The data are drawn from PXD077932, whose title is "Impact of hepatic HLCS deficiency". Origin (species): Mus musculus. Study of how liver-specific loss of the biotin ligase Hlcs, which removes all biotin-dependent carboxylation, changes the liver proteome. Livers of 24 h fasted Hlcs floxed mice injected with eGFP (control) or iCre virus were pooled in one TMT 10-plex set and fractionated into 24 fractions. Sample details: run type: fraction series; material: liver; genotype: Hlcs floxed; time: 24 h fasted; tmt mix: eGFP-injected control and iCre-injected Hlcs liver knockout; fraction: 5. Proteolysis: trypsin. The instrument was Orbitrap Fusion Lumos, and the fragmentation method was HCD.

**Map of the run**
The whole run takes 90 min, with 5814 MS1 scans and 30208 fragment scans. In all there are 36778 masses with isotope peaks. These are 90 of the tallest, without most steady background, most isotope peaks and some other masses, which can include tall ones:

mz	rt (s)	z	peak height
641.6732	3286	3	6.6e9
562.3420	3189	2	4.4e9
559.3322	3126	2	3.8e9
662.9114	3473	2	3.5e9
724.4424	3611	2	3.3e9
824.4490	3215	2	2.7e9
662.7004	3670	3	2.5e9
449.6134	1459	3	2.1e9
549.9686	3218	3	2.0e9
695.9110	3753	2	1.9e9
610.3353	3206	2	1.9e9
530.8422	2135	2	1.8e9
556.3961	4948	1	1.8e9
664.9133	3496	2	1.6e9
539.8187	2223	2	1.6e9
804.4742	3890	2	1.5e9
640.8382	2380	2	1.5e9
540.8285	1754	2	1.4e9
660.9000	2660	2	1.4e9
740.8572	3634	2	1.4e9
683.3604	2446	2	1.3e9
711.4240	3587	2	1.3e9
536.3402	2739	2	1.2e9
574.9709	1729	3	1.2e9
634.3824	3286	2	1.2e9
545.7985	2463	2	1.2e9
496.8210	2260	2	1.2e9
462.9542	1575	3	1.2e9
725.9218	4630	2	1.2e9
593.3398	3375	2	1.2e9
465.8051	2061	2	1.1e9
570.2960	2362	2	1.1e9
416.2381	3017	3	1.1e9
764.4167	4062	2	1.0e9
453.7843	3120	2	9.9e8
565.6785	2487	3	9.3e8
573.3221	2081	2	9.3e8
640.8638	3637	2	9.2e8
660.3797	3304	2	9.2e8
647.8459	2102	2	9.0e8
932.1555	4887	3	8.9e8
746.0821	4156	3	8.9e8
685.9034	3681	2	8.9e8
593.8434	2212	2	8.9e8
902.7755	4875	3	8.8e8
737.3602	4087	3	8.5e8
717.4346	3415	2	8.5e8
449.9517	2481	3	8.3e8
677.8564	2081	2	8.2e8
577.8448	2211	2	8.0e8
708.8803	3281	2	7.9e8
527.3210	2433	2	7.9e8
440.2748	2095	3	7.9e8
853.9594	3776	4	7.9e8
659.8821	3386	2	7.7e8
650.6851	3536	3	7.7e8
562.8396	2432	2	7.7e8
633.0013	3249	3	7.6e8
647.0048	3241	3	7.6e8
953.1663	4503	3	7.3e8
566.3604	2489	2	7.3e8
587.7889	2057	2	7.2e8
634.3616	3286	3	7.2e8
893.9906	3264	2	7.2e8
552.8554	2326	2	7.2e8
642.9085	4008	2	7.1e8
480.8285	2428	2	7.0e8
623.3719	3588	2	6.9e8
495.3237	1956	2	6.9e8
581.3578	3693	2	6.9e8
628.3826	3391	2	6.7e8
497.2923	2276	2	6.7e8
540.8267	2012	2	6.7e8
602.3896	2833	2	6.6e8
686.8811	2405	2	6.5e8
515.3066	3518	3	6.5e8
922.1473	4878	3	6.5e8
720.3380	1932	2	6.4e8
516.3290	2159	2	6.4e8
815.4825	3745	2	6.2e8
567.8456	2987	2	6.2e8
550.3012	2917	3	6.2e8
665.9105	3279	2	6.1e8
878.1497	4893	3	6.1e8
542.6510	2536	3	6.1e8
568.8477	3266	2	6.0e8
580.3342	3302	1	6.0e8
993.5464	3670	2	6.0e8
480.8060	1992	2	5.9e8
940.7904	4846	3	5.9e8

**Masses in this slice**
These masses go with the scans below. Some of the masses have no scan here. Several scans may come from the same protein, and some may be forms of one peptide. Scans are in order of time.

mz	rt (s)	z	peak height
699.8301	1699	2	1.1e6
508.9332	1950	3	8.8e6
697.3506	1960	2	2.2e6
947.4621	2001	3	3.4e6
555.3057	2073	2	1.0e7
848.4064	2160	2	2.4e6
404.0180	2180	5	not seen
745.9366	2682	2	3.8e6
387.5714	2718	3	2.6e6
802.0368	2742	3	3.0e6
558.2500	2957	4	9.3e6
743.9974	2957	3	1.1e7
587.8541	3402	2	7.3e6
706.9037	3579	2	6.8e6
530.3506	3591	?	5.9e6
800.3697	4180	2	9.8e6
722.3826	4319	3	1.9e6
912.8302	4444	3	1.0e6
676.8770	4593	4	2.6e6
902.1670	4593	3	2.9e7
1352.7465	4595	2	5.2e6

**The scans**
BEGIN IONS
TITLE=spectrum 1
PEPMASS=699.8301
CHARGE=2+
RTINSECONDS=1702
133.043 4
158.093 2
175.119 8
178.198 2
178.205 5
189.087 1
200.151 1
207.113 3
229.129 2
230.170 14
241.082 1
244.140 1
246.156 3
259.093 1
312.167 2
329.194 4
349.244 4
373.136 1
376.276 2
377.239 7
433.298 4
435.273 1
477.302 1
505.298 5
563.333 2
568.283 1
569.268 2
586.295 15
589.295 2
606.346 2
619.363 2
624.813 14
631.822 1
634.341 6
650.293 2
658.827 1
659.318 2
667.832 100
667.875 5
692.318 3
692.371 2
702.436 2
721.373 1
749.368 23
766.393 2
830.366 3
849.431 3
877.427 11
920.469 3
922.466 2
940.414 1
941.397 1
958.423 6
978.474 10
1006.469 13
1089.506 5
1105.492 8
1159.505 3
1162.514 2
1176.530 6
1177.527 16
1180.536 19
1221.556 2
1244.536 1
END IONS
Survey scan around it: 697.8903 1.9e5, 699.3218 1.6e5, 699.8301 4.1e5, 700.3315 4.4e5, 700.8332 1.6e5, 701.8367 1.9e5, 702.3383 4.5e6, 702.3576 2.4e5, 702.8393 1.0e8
Best hit: (tmt)-FQEDQEM(ox)AR, almost certain
Peak identities:
667.832 precursor-CH4SO 2+
749.368 b4
586.295 y5-CH4SO
230.170 intact tag
1006.469 b6
877.427 b5
978.474 a6
175.119 y1
377.239 b1
958.423 y8-CH4SO
634.341 b3
505.298 b2
1089.506 b7-CH4SO
329.194 y3-CH4SO
349.244 a1
849.431 a5
246.156 y2
830.366 y7-CH4SO
229.129 y2-NH3
158.093 y1-NH3
650.293 y5
606.346 a3
373.136 internal QED
477.302 a2
721.373 a4

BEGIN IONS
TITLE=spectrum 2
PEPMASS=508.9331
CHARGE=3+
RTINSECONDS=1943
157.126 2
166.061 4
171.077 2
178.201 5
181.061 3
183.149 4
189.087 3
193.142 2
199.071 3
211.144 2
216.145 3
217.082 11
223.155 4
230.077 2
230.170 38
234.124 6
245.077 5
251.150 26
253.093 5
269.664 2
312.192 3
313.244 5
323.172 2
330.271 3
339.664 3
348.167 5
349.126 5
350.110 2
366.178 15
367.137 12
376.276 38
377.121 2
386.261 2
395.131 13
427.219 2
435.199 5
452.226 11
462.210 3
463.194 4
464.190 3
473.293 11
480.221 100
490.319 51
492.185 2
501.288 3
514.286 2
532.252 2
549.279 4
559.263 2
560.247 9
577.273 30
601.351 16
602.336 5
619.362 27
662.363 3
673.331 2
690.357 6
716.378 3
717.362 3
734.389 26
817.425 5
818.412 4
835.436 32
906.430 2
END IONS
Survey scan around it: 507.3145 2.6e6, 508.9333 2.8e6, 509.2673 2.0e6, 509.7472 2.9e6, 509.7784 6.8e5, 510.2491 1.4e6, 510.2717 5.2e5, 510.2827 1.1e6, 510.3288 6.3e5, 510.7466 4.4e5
Best hit: LHDNPLTDENK(tmt), almost certain
Peak identities:
480.221 b4
490.319 y2
376.276 y1
230.170 intact tag
835.436 y5
577.273 b5
619.362 y3
734.389 y4
251.150 b2
601.351 y3-H2O
366.178 b3
367.137 internal HDN
217.082 internal TD
473.293 y2-NH3
452.226 a4
560.247 b5-NH3
690.357 b6
253.093 internal HD
817.425 y5-H2O
245.077 internal DE
602.336 y3-NH3
348.167 b3-H2O
223.155 a2
549.279 a5
463.194 b4-NH3
818.412 y5-NH3
183.149 internal PL-CO
312.192 internal PLT
189.087 internal TD-CO
464.190 internal HDNP
662.363 a6
462.210 b4-H2O
199.071 internal TD-H2O
717.362 y4-NH3
716.378 y4-H2O
906.430 b8
427.219 internal PLTD
514.286 y7-H2O 2+
230.077 internal DN
211.144 internal PL
559.263 b5-H2O
673.331 b6-NH3

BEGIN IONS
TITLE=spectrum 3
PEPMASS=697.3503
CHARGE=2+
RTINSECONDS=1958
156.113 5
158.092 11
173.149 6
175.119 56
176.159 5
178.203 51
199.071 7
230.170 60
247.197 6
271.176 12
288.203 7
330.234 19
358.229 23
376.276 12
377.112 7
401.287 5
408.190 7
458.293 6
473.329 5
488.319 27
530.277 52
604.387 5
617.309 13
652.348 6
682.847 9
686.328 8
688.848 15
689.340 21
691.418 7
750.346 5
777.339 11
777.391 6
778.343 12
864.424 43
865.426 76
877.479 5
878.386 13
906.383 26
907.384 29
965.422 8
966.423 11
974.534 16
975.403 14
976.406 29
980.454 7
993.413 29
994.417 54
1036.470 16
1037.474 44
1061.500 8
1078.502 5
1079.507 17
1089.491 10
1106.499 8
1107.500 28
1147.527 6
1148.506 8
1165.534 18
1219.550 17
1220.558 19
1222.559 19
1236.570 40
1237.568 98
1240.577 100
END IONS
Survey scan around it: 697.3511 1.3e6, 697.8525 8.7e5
Best hit: (tmt)-QGDSC(cam)ESIIR, almost certain
Peak identities:
230.170 intact tag
175.119 y1
530.277 b3
864.424 y7
993.413 b7
907.384 b6 M+1
488.319 y4
906.383 b6
358.229 b1
330.234 a1
1036.470 y9
975.403 b7-H2O
617.309 b4
878.386 a6
271.176 y2-NH3
777.339 b5
158.092 y1-NH3
965.422 a7
1106.499 b8
288.203 y2
377.112 internal SC(cam)E
777.391 y6
1078.502 a8
401.287 y3

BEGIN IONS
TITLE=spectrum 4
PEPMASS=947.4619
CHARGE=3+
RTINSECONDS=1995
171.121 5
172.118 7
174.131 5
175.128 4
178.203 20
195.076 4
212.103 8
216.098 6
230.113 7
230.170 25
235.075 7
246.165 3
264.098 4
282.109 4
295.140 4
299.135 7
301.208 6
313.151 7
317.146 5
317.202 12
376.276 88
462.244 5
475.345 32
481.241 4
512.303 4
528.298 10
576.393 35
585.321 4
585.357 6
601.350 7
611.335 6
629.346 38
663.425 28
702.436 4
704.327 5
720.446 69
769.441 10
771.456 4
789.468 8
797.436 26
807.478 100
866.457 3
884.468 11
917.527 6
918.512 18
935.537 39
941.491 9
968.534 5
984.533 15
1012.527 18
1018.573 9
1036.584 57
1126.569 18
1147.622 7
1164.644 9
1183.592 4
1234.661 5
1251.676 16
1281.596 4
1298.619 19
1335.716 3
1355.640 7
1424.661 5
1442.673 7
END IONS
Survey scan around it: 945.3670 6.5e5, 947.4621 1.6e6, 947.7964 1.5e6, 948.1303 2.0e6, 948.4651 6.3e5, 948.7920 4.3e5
Best hit: none found

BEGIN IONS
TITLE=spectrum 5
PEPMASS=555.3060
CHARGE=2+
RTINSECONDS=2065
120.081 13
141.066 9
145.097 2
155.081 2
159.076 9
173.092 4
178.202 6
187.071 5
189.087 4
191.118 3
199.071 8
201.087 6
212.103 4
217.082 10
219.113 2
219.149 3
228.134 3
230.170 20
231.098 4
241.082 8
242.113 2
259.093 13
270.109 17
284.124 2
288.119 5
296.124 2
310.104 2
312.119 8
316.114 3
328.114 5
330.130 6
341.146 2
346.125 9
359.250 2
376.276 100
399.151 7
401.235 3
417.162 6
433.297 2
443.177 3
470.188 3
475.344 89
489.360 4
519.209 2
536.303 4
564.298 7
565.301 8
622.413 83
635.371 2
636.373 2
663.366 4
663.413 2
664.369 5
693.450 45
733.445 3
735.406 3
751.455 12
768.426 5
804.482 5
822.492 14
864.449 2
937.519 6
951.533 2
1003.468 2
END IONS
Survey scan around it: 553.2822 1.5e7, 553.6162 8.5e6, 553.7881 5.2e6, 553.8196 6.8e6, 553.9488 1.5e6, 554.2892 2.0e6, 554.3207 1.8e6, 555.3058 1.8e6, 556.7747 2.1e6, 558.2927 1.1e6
Best hit: ATGEEFVK(tmt), almost certain
Peak identities:
376.276 y1
475.344 y2
622.413 y3
230.170 intact tag
270.109 internal TGE-H2O
120.081 Imm-F
259.093 internal EE
751.455 y4
159.076 internal TG
141.066 internal TG-H2O
241.082 internal EE-H2O
417.162 internal TGEE
937.519 y6
288.119 internal TGE
187.071 internal GE
231.098 internal EE-CO
173.092 b2
212.103 b3-H2O
733.445 y4-H2O
316.114 internal GEE
470.188 b5-H2O
341.146 b4-H2O
155.081 b2-H2O
145.097 a2
359.250 y1-NH3

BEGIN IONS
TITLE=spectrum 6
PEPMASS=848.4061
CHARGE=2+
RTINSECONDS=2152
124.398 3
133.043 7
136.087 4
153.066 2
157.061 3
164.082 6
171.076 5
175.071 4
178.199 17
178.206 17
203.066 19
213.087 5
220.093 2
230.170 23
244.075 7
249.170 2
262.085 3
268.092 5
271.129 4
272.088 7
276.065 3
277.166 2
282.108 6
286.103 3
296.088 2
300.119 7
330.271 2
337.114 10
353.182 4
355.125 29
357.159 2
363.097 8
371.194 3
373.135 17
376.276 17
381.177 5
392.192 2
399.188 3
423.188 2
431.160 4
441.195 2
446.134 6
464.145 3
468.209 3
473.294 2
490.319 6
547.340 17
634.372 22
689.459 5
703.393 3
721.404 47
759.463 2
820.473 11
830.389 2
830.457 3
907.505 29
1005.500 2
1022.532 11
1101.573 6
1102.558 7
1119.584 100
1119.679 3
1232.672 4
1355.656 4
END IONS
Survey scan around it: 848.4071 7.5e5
Best hit: SDC(cam)TLPDSVSSGNK(tmt), almost certain
Peak identities:
1119.584 y9
721.404 y5
907.505 y7
230.170 intact tag
634.372 y4
203.066 b2
547.340 y3
376.276 y1
820.473 y6
1022.532 y8
363.097 b3
244.075 internal C(cam)T-H2O
133.043 Imm-C(cam)
300.119 internal PDS
1102.558 y9-NH3
1101.573 y9-H2O
490.319 y2
446.134 b4-H2O
282.108 internal PDS-H2O
213.087 internal PD
175.071 a2
1232.672 y10
703.393 y5-H2O
464.145 b4
399.188 internal PDSV
276.065 internal DC(cam)
262.085 internal C(cam)T
473.294 y2-NH3
1005.500 y8-NH3

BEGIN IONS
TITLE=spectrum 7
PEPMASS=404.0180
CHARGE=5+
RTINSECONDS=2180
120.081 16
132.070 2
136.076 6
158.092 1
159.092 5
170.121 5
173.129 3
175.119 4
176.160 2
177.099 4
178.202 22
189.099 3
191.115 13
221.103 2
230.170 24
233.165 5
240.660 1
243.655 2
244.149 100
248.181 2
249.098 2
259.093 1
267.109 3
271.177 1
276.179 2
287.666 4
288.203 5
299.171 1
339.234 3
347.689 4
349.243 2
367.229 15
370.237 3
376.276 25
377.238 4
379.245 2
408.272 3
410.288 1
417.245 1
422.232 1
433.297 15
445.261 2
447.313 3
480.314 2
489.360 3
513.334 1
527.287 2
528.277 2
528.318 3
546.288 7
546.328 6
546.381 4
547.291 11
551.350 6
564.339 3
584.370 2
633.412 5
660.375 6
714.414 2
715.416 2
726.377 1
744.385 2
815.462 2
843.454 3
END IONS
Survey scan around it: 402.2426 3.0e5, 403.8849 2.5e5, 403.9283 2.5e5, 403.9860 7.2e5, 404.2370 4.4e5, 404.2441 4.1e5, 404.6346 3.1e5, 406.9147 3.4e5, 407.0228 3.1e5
Best hit: (tmt)-FHTEVHWHEAHK(tmt), almost certain
Peak identities:
376.276 y1
230.170 intact tag
120.081 Imm-F
159.092 Imm-W
377.238 b1
843.454 b5
584.370 y3
744.385 b4
815.462 a5
349.243 a1
422.232 b5 2+
513.334 y2
299.171 b3-H2O 2+
726.377 b4-H2O

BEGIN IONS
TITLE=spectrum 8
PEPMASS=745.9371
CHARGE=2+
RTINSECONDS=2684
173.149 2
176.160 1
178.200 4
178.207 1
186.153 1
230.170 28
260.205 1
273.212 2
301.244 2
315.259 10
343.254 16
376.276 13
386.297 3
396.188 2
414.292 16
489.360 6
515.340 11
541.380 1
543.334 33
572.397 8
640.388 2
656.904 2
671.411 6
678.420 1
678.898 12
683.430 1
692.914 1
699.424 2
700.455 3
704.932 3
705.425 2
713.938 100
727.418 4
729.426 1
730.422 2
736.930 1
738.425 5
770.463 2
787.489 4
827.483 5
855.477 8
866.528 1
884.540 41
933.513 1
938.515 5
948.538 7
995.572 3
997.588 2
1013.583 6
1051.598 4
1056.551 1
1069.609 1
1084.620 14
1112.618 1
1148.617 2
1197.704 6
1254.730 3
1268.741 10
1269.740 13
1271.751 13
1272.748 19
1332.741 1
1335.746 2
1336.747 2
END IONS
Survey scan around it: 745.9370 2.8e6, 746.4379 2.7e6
Best hit: (tmt)-LAEPSQM(ox)LK(tmt), almost certain
Peak identities:
713.938 precursor-CH4SO 2+
884.540 y6-CH4SO
543.334 b3
230.170 intact tag
343.254 b1
414.292 b2
1084.620 y8-CH4SO
376.276 y1
515.340 a3
315.259 a1
572.397 y3-CH4SO
855.477 b6
948.538 y6
1013.583 y7-CH4SO
489.360 y2
827.483 a6
938.515 b7-CH4SO
1051.598 b8-CH4SO
727.418 b5
787.489 y5-CH4SO
386.297 a2
700.455 y4-CH4SO
1148.617 y8
699.424 a5
640.388 b4
736.930 precursor-H2O 2+

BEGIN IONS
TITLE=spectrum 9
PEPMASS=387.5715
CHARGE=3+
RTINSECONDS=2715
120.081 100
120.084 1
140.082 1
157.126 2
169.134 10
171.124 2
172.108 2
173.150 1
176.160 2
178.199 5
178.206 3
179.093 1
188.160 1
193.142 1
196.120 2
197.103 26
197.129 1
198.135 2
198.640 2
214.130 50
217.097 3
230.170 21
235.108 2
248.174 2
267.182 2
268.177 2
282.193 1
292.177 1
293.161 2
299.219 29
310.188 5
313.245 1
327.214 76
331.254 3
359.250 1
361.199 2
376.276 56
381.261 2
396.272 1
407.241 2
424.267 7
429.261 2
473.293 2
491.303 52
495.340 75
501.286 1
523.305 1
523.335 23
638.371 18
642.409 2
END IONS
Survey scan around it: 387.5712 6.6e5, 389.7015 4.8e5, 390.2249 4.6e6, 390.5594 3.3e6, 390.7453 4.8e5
Best hit: GRIPVFDK(tmt), about even; alternatively GRLPVFDK(tmt), about even
Peak identities for the leading candidate:
120.081 Imm-F
327.214 b3
495.340 a5
376.276 y1
491.303 y2
214.130 b2
299.219 a3
197.103 b2-NH3
523.335 b5
230.170 intact tag
638.371 y3
169.134 internal PV-CO
424.267 b4
310.188 b3-NH3
473.293 y2-H2O
407.241 b4-NH3
196.120 b2-H2O
396.272 a4
359.250 y1-NH3
197.129 internal PV

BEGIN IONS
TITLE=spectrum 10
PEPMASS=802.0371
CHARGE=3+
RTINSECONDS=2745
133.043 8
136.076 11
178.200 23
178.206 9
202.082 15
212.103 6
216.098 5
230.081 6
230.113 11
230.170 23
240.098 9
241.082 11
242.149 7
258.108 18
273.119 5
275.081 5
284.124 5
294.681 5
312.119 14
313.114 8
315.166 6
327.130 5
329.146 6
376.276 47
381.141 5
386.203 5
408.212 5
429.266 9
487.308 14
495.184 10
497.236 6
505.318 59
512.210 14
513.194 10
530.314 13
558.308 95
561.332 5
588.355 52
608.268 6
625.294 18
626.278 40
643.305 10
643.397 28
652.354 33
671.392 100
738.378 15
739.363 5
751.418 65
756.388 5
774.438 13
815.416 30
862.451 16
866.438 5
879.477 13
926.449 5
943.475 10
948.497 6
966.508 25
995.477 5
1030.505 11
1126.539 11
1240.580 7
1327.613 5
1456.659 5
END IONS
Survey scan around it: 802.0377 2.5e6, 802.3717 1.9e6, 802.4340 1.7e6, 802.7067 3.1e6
Best hit: QEASNLLQESNC(cam)SQYM(ox)EK(tmt), almost certain
Peak identities:
751.418 y4-CH4SO
505.318 y2
588.355 y3-CH4SO
376.276 y1
626.278 b6-NH3
652.354 y3
815.416 y4
966.508 y6-CH4SO
230.170 intact tag
258.108 b2
625.294 b6-H2O
738.378 b7-H2O
312.119 b3-NH3
512.210 b5-H2O
487.308 y2-H2O
879.477 y5-CH4SO
1030.505 y6
241.082 b2-NH3
230.113 a2
136.076 Imm-Y
1126.539 y7-CH4SO
643.305 b6
513.194 b5-NH3
943.475 y5
240.098 b2-H2O
133.043 Imm-C(cam)
1240.580 y8-CH4SO
315.166 internal SNL
329.146 b3
1327.613 y9-CH4SO
739.363 b7-NH3
756.388 b7
273.119 internal ASN
1456.659 y10-CH4SO
386.203 internal ASNL
408.212 y4 2+
995.477 b9-H2O
866.438 b8-H2O
926.449 y5-NH3

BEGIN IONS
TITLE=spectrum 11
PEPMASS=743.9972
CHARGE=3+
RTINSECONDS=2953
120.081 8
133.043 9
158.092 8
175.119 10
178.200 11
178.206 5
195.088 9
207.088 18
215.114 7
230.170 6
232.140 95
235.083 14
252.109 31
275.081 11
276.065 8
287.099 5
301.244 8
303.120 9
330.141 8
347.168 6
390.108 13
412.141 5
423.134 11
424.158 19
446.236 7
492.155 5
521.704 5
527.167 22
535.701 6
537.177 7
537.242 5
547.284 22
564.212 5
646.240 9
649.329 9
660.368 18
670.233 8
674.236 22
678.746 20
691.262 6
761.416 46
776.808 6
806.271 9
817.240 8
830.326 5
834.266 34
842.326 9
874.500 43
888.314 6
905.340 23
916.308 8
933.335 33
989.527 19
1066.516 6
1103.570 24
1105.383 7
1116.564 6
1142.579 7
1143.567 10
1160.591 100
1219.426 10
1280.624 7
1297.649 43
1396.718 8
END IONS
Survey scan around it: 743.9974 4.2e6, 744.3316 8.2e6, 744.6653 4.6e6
Best hit: HNC(cam)DFC(cam)VHGNDITLTVDGR, almost certain
Peak identities:
1160.591 y11
232.140 y2
761.416 y7
1297.649 y12
874.500 y8
834.266 b6
933.335 b7
252.109 b2
1103.570 y10
905.340 a7
674.236 b5
547.284 y5
527.167 b4
678.746 b11 2+
424.158 internal HGND
989.527 y9
660.368 y6
235.083 b2-NH3
390.108 internal NC(cam)D
423.134 internal C(cam)DF
275.081 internal NC(cam)
175.119 y1
1143.567 y11-NH3
195.088 internal HG
646.240 a5
806.271 a6
133.043 Imm-C(cam)
649.329 y12 2+
120.081 Imm-F
1396.718 y13
276.065 internal C(cam)D
916.308 b7-NH3
330.141 y3-NH3
158.092 y1-NH3
817.240 b6-NH3
670.233 b11-NH3 2+
1280.624 y12-NH3
1142.579 y11-H2O
215.114 y2-NH3
537.177 internal NC(cam)DF
446.236 y4
347.168 y3
776.808 b13-H2O 2+
535.701 b8 2+
287.099 internal GND
412.141 b3
564.212 b9 2+

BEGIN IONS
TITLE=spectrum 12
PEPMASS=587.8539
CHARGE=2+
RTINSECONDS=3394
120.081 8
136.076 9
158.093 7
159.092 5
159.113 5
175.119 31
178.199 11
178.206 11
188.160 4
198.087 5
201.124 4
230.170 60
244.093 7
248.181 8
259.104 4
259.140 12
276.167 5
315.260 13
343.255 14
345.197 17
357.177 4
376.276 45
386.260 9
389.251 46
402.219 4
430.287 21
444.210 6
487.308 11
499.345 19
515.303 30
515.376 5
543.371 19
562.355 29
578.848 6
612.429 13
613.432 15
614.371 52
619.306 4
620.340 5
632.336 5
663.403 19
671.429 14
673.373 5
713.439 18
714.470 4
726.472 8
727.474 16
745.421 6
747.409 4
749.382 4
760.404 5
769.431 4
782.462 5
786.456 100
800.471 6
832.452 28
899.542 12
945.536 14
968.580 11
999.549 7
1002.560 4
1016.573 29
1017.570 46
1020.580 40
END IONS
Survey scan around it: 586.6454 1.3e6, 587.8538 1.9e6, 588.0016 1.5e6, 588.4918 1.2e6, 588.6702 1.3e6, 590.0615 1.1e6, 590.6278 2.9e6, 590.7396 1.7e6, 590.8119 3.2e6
Best hit: (tmt)-LSIQDITR, almost certain
Peak identities:
786.456 b5
230.170 intact tag
389.251 y3
175.119 y1
832.452 y7
430.287 b2
543.371 b3
671.429 b4
343.255 b1
315.260 a1
899.542 b6
259.140 y2-NH3
158.093 y1-NH3
444.210 internal SIQD
578.848 precursor-H2O 2+
745.421 y6
632.336 y5
276.167 y2
515.376 a3
357.177 internal IQD
769.431 b5-NH3

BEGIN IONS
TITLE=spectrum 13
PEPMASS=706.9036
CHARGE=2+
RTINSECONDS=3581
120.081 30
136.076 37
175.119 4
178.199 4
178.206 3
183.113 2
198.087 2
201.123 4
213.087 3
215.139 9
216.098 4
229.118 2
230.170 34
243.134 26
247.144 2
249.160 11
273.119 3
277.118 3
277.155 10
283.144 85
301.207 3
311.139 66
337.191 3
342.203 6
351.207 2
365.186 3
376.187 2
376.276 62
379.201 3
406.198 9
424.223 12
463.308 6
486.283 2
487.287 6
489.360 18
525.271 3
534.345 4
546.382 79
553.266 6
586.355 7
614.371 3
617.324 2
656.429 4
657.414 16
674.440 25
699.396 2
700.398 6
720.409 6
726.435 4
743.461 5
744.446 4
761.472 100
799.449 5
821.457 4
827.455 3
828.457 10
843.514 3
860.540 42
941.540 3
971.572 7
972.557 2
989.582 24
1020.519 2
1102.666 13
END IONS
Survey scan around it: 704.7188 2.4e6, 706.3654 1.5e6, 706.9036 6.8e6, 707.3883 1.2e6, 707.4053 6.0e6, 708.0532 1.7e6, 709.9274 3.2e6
Best hit: FYLEVSQGLK(tmt), almost certain
Peak identities:
761.472 y5
283.144 a2
546.382 y3
311.139 b2
376.276 y1
860.540 y6
136.076 Imm-Y
230.170 intact tag
120.081 Imm-F
243.134 internal LE
674.440 y4
989.582 y7
489.360 y2
657.414 y4-NH3
1102.666 y8
424.223 b3
249.160 internal YL-CO
277.155 internal YL
215.139 internal LE-CO
406.198 internal YLE
971.572 y7-H2O
342.203 internal LEV
553.266 b4
743.461 y5-H2O
656.429 y4-H2O
201.123 internal EV-CO
216.098 internal SQ
744.446 y5-NH3
273.119 internal SQG
525.271 a4
843.514 y6-NH3
229.118 internal EV
972.557 y7-NH3
198.087 internal SQ-H2O

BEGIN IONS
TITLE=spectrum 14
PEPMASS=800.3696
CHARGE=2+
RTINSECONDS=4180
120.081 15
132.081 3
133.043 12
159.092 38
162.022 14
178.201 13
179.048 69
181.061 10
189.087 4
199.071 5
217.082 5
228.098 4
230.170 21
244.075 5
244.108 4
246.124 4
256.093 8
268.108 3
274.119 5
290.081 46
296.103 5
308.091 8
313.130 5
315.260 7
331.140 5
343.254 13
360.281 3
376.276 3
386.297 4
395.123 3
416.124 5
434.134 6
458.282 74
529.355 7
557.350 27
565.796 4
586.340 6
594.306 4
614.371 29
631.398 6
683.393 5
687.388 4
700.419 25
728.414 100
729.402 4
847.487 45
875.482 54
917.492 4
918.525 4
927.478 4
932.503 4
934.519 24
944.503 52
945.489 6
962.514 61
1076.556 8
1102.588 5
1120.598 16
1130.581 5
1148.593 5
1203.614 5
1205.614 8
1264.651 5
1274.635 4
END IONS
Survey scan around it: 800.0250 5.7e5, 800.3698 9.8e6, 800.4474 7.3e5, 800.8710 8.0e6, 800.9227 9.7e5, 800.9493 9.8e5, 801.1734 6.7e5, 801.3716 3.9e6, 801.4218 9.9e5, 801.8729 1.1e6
Best hit: (tmt)-LDVGNFSWGSEC(cam), almost certain
Peak identities:
728.414 b5
458.282 b2
179.048 y1
962.514 b7
875.482 b6
944.503 b7-H2O
290.081 y2-H2O
847.487 a6
159.092 Imm-W
614.371 b4
557.350 b3
700.419 a5
934.519 a7
230.170 intact tag
1120.598 a8
120.081 Imm-F
343.254 b1
133.043 Imm-C(cam)
1205.614 b9
308.091 y2
315.260 a1
529.355 a3
945.489 b7-NH3
434.134 y4-H2O
331.140 internal SWG
274.119 internal SW
1130.581 b8-H2O
199.071 internal SE-H2O
1148.593 b8
217.082 internal SE
313.130 internal SWG-H2O
189.087 internal SE-CO
246.124 internal SW-CO
244.108 internal WG
1274.635 b10-H2O
395.123 y3

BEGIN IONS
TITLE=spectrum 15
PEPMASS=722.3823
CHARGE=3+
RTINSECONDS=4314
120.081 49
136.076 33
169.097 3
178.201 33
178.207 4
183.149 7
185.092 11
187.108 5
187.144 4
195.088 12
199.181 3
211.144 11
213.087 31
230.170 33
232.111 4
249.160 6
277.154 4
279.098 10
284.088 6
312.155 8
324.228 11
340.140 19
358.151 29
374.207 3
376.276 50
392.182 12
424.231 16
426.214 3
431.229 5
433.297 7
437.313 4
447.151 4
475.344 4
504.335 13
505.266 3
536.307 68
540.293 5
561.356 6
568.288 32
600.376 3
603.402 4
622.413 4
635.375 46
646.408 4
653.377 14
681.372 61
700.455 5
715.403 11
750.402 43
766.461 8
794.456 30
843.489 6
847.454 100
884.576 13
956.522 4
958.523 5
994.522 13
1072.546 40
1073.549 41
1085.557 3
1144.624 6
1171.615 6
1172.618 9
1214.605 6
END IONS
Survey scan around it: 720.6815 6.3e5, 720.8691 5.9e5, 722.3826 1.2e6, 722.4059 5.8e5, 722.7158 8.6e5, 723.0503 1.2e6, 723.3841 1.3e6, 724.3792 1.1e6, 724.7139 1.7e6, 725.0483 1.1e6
Best hit: HGYPLILYDVFPDVC(cam)K(tmt), almost certain
Peak identities:
847.454 y5
536.307 y2
681.372 b6
376.276 y1
120.081 Imm-F
635.375 y3
750.402 y4
1073.549 b9 M+1
1072.546 b9
230.170 intact tag
136.076 Imm-Y
568.288 b5
213.087 internal PD
794.456 b7
358.151 b3
340.140 b3-H2O
424.231 y5 2+
653.377 a6
994.522 y6
392.182 internal LYD
195.088 b2
324.228 internal PLI
211.144 internal PL
715.403 internal PLILYD
185.092 internal PD-CO
279.098 internal YD
312.155 internal PDV
766.461 a7
183.149 internal PL-CO
1171.615 b10
249.160 internal LY-CO
540.293 a5
431.229 internal GYPL
437.313 internal PLIL
277.154 internal LY
600.376 internal PLILY
374.207 internal YPL
505.266 internal ILYD

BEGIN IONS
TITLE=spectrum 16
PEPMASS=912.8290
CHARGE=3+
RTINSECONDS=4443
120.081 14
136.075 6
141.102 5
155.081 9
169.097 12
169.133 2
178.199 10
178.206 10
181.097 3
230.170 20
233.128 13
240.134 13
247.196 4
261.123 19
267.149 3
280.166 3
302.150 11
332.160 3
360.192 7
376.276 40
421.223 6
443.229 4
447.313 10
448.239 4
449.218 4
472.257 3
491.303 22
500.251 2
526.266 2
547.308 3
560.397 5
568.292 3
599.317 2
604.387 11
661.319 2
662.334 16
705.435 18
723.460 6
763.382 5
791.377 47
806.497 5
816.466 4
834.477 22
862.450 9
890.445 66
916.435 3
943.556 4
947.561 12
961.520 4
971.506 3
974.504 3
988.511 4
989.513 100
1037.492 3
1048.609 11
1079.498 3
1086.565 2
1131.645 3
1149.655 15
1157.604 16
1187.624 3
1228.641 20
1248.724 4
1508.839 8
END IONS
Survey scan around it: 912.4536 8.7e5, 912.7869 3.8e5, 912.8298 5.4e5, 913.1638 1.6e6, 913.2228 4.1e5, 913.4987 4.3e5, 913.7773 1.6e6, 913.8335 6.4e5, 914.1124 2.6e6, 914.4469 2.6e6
Best hit: (tmt)-W(diox)VDEVVPAAPYVTTLETLDK(tmt), highly likely
Peak identities:
989.513 b6
890.445 b5
791.377 b4
376.276 y1
491.303 y2
834.477 y5
1228.641 b9
230.170 intact tag
261.123 internal PY
705.435 y4
1157.604 b8
662.334 b3
1149.655 y8
240.134 internal PAA
233.128 internal PY-CO
947.561 y6
169.097 internal PA
604.387 y3
1048.609 y7
862.450 a5
1508.839 y11
360.192 internal PYV
136.075 Imm-Y
763.382 a4
141.102 internal PA-CO
448.239 b1
961.520 a6
1248.724 y9
816.466 y5-H2O
971.506 b6-H2O
547.308 b2
1131.645 y8-H2O
332.160 internal APY
599.317 internal PAAPYV
1086.565 b7
500.251 internal PAAPY

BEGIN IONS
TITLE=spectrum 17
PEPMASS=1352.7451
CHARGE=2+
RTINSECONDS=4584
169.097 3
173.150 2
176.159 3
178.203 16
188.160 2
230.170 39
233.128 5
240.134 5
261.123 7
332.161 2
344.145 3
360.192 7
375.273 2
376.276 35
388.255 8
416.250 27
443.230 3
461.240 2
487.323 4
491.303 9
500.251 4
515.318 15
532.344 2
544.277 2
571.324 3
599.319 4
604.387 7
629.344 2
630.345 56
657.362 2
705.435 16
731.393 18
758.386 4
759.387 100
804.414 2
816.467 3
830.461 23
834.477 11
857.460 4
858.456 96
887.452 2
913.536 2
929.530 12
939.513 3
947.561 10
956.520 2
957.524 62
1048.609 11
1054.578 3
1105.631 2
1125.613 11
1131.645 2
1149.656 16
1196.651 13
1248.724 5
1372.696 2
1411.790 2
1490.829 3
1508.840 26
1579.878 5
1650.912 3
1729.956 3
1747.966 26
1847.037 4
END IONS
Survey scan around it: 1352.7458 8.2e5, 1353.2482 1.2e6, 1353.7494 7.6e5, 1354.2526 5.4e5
Against scan 16, the neutral mass is about 31.99 Da lighter. Recurring here: scan 16's y3, y4, y5, y6, y7, y8, y9 and y11. Shifted by that mass: scan 16's b1 to 416.250, b2 to 515.318, b3 to 630.345, b4 to 759.387, b5 to 858.456.
Best hit: (tmt)-WVDEVVPAAPYVTTLETLDK(tmt), almost certain
Peak identities:
759.387 b4
858.456 b5
957.524 b6
630.345 b3
230.170 intact tag
376.276 y1
416.250 b1
1508.840 y11
1747.966 y14
830.461 a5
731.393 a4
705.435 y4
1149.656 y8
515.318 b2
1196.651 b9
929.530 a6
834.477 y5
1125.613 b8
1048.609 y7
947.561 y6
491.303 y2
388.255 a1
360.192 internal PYV
261.123 internal PY
604.387 y3
1579.878 y12
240.134 internal PAA
1248.724 y9
233.128 internal PY-CO
500.251 internal PAAPY
487.323 a2
599.319 internal PAAPYV
1847.037 y15
169.097 internal PA
1729.956 y14-H2O
1054.578 b7
1490.829 y11-H2O
939.513 b6-H2O
344.145 internal VDE
816.467 y5-H2O
1650.912 y13
461.240 internal PYVT
1411.790 y10
1131.645 y8-H2O
332.161 internal APY

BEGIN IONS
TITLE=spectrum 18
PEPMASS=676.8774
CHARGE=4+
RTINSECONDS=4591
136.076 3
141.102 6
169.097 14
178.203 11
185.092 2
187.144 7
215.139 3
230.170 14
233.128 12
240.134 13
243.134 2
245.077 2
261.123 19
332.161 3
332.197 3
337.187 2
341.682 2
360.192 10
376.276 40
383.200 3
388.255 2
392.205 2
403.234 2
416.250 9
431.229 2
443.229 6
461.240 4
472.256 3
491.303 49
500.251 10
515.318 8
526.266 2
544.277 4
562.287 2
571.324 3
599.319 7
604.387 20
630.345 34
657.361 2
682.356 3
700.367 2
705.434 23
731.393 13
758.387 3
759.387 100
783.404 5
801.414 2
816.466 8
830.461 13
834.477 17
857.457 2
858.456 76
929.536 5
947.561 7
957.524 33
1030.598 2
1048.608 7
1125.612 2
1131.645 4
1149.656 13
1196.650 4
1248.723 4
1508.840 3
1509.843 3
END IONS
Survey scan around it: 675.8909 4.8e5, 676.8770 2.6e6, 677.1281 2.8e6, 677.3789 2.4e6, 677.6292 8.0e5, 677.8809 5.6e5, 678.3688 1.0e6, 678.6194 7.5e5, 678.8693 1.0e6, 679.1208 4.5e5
Same neutral mass as scan 17, in a different charge state and at about the same time. Shared peaks include scan 17's y3, y4, y5, y6, y7, y8, y9 and y11.
Best hit: (tmt)-WVDEVVPAAPYVTTLETLDK(tmt), almost certain
Peak identities:
759.387 b4
858.456 b5
491.303 y2
376.276 y1
630.345 b3
957.524 b6
705.434 y4
604.387 y3
261.123 internal PY
834.477 y5
230.170 intact tag
169.097 internal PA
240.134 internal PAA
830.461 a5
731.393 a4
1149.656 y8
233.128 internal PY-CO
360.192 internal PYV
500.251 internal PAAPY
416.250 b1
816.466 y5-H2O
515.318 b2
947.561 y6
1048.608 y7
599.319 internal PAAPYV
187.144 internal TL-CO
141.102 internal PA-CO
929.536 a6
1248.723 y9
1131.645 y8-H2O
1196.650 b9
461.240 internal PYVT
332.161 internal APY
136.076 Imm-Y
1509.843 y11 M+1
215.139 internal TL
1508.840 y11
388.255 a1
1125.612 b8
337.187 internal PAAP
1030.598 y7-H2O
431.229 internal APYV
562.287 internal PYVTT
243.134 internal LE
245.077 internal DE

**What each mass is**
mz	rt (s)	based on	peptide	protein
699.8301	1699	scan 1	(tmt)-FQEDQEM(ox)AR	Tcf25
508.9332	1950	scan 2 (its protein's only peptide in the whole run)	LHDNPLTDENK(tmt)	Naa15 (rests on one peptide)
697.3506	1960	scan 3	(tmt)-QGDSC(cam)ESIIR	Lars1
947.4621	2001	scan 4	unassigned	-
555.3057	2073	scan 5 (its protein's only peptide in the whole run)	ATGEEFVK(tmt)	Esrp2 (rests on one peptide)
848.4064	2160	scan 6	SDC(cam)TLPDSVSSGNK(tmt)	Tcf25
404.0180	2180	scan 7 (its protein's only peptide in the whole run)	(tmt)-FHTEVHWHEAHK(tmt)	Man2c1 (rests on one peptide)
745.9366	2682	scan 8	(tmt)-LAEPSQM(ox)LK(tmt)	Ctnnb1
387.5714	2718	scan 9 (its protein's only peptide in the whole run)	GRIPVFDK(tmt) (I or L uncertain)	Cyp2c40 (or a close relative) (rests on one peptide)
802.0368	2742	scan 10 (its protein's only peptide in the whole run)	QEASNLLQESNC(cam)SQYM(ox)EK(tmt)	Cul2 (rests on one peptide)
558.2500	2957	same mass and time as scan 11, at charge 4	HNC(cam)DFC(cam)VHGNDITLTVDGR	Pcyt2
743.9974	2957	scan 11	HNC(cam)DFC(cam)VHGNDITLTVDGR	Pcyt2
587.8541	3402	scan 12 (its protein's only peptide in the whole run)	(tmt)-LSIQDITR	Ido2 (rests on one peptide)
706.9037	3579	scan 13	FYLEVSQGLK(tmt)	Aox1
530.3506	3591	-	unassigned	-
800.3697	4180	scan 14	(tmt)-LDVGNFSWGSEC(cam)	Rps8
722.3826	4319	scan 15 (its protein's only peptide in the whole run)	HGYPLILYDVFPDVC(cam)K(tmt)	Hibadh (rests on one peptide)
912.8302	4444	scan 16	(tmt)-W(diox)VDEVVPAAPYVTTLETLDK(tmt)	Pcyt2
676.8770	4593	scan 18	(tmt)-WVDEVVPAAPYVTTLETLDK(tmt)	Pcyt2
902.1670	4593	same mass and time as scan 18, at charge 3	(tmt)-WVDEVVPAAPYVTTLETLDK(tmt)	Pcyt2
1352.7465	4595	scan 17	(tmt)-WVDEVVPAAPYVTTLETLDK(tmt)	Pcyt2

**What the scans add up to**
- Scans 1 and 6: 2 peptides of Ribosome quality control complex subunit TCF25 (Tcf25, Q8R3L2). These scans cover residues 81-94 and 298-306 of its 676 residues.
- Scans 11, 16, 17 and 18: 2 peptides of Ethanolamine-phosphate cytidylyltransferase (Pcyt2, Q922E4). These scans cover residues 85-123 of its 404 residues.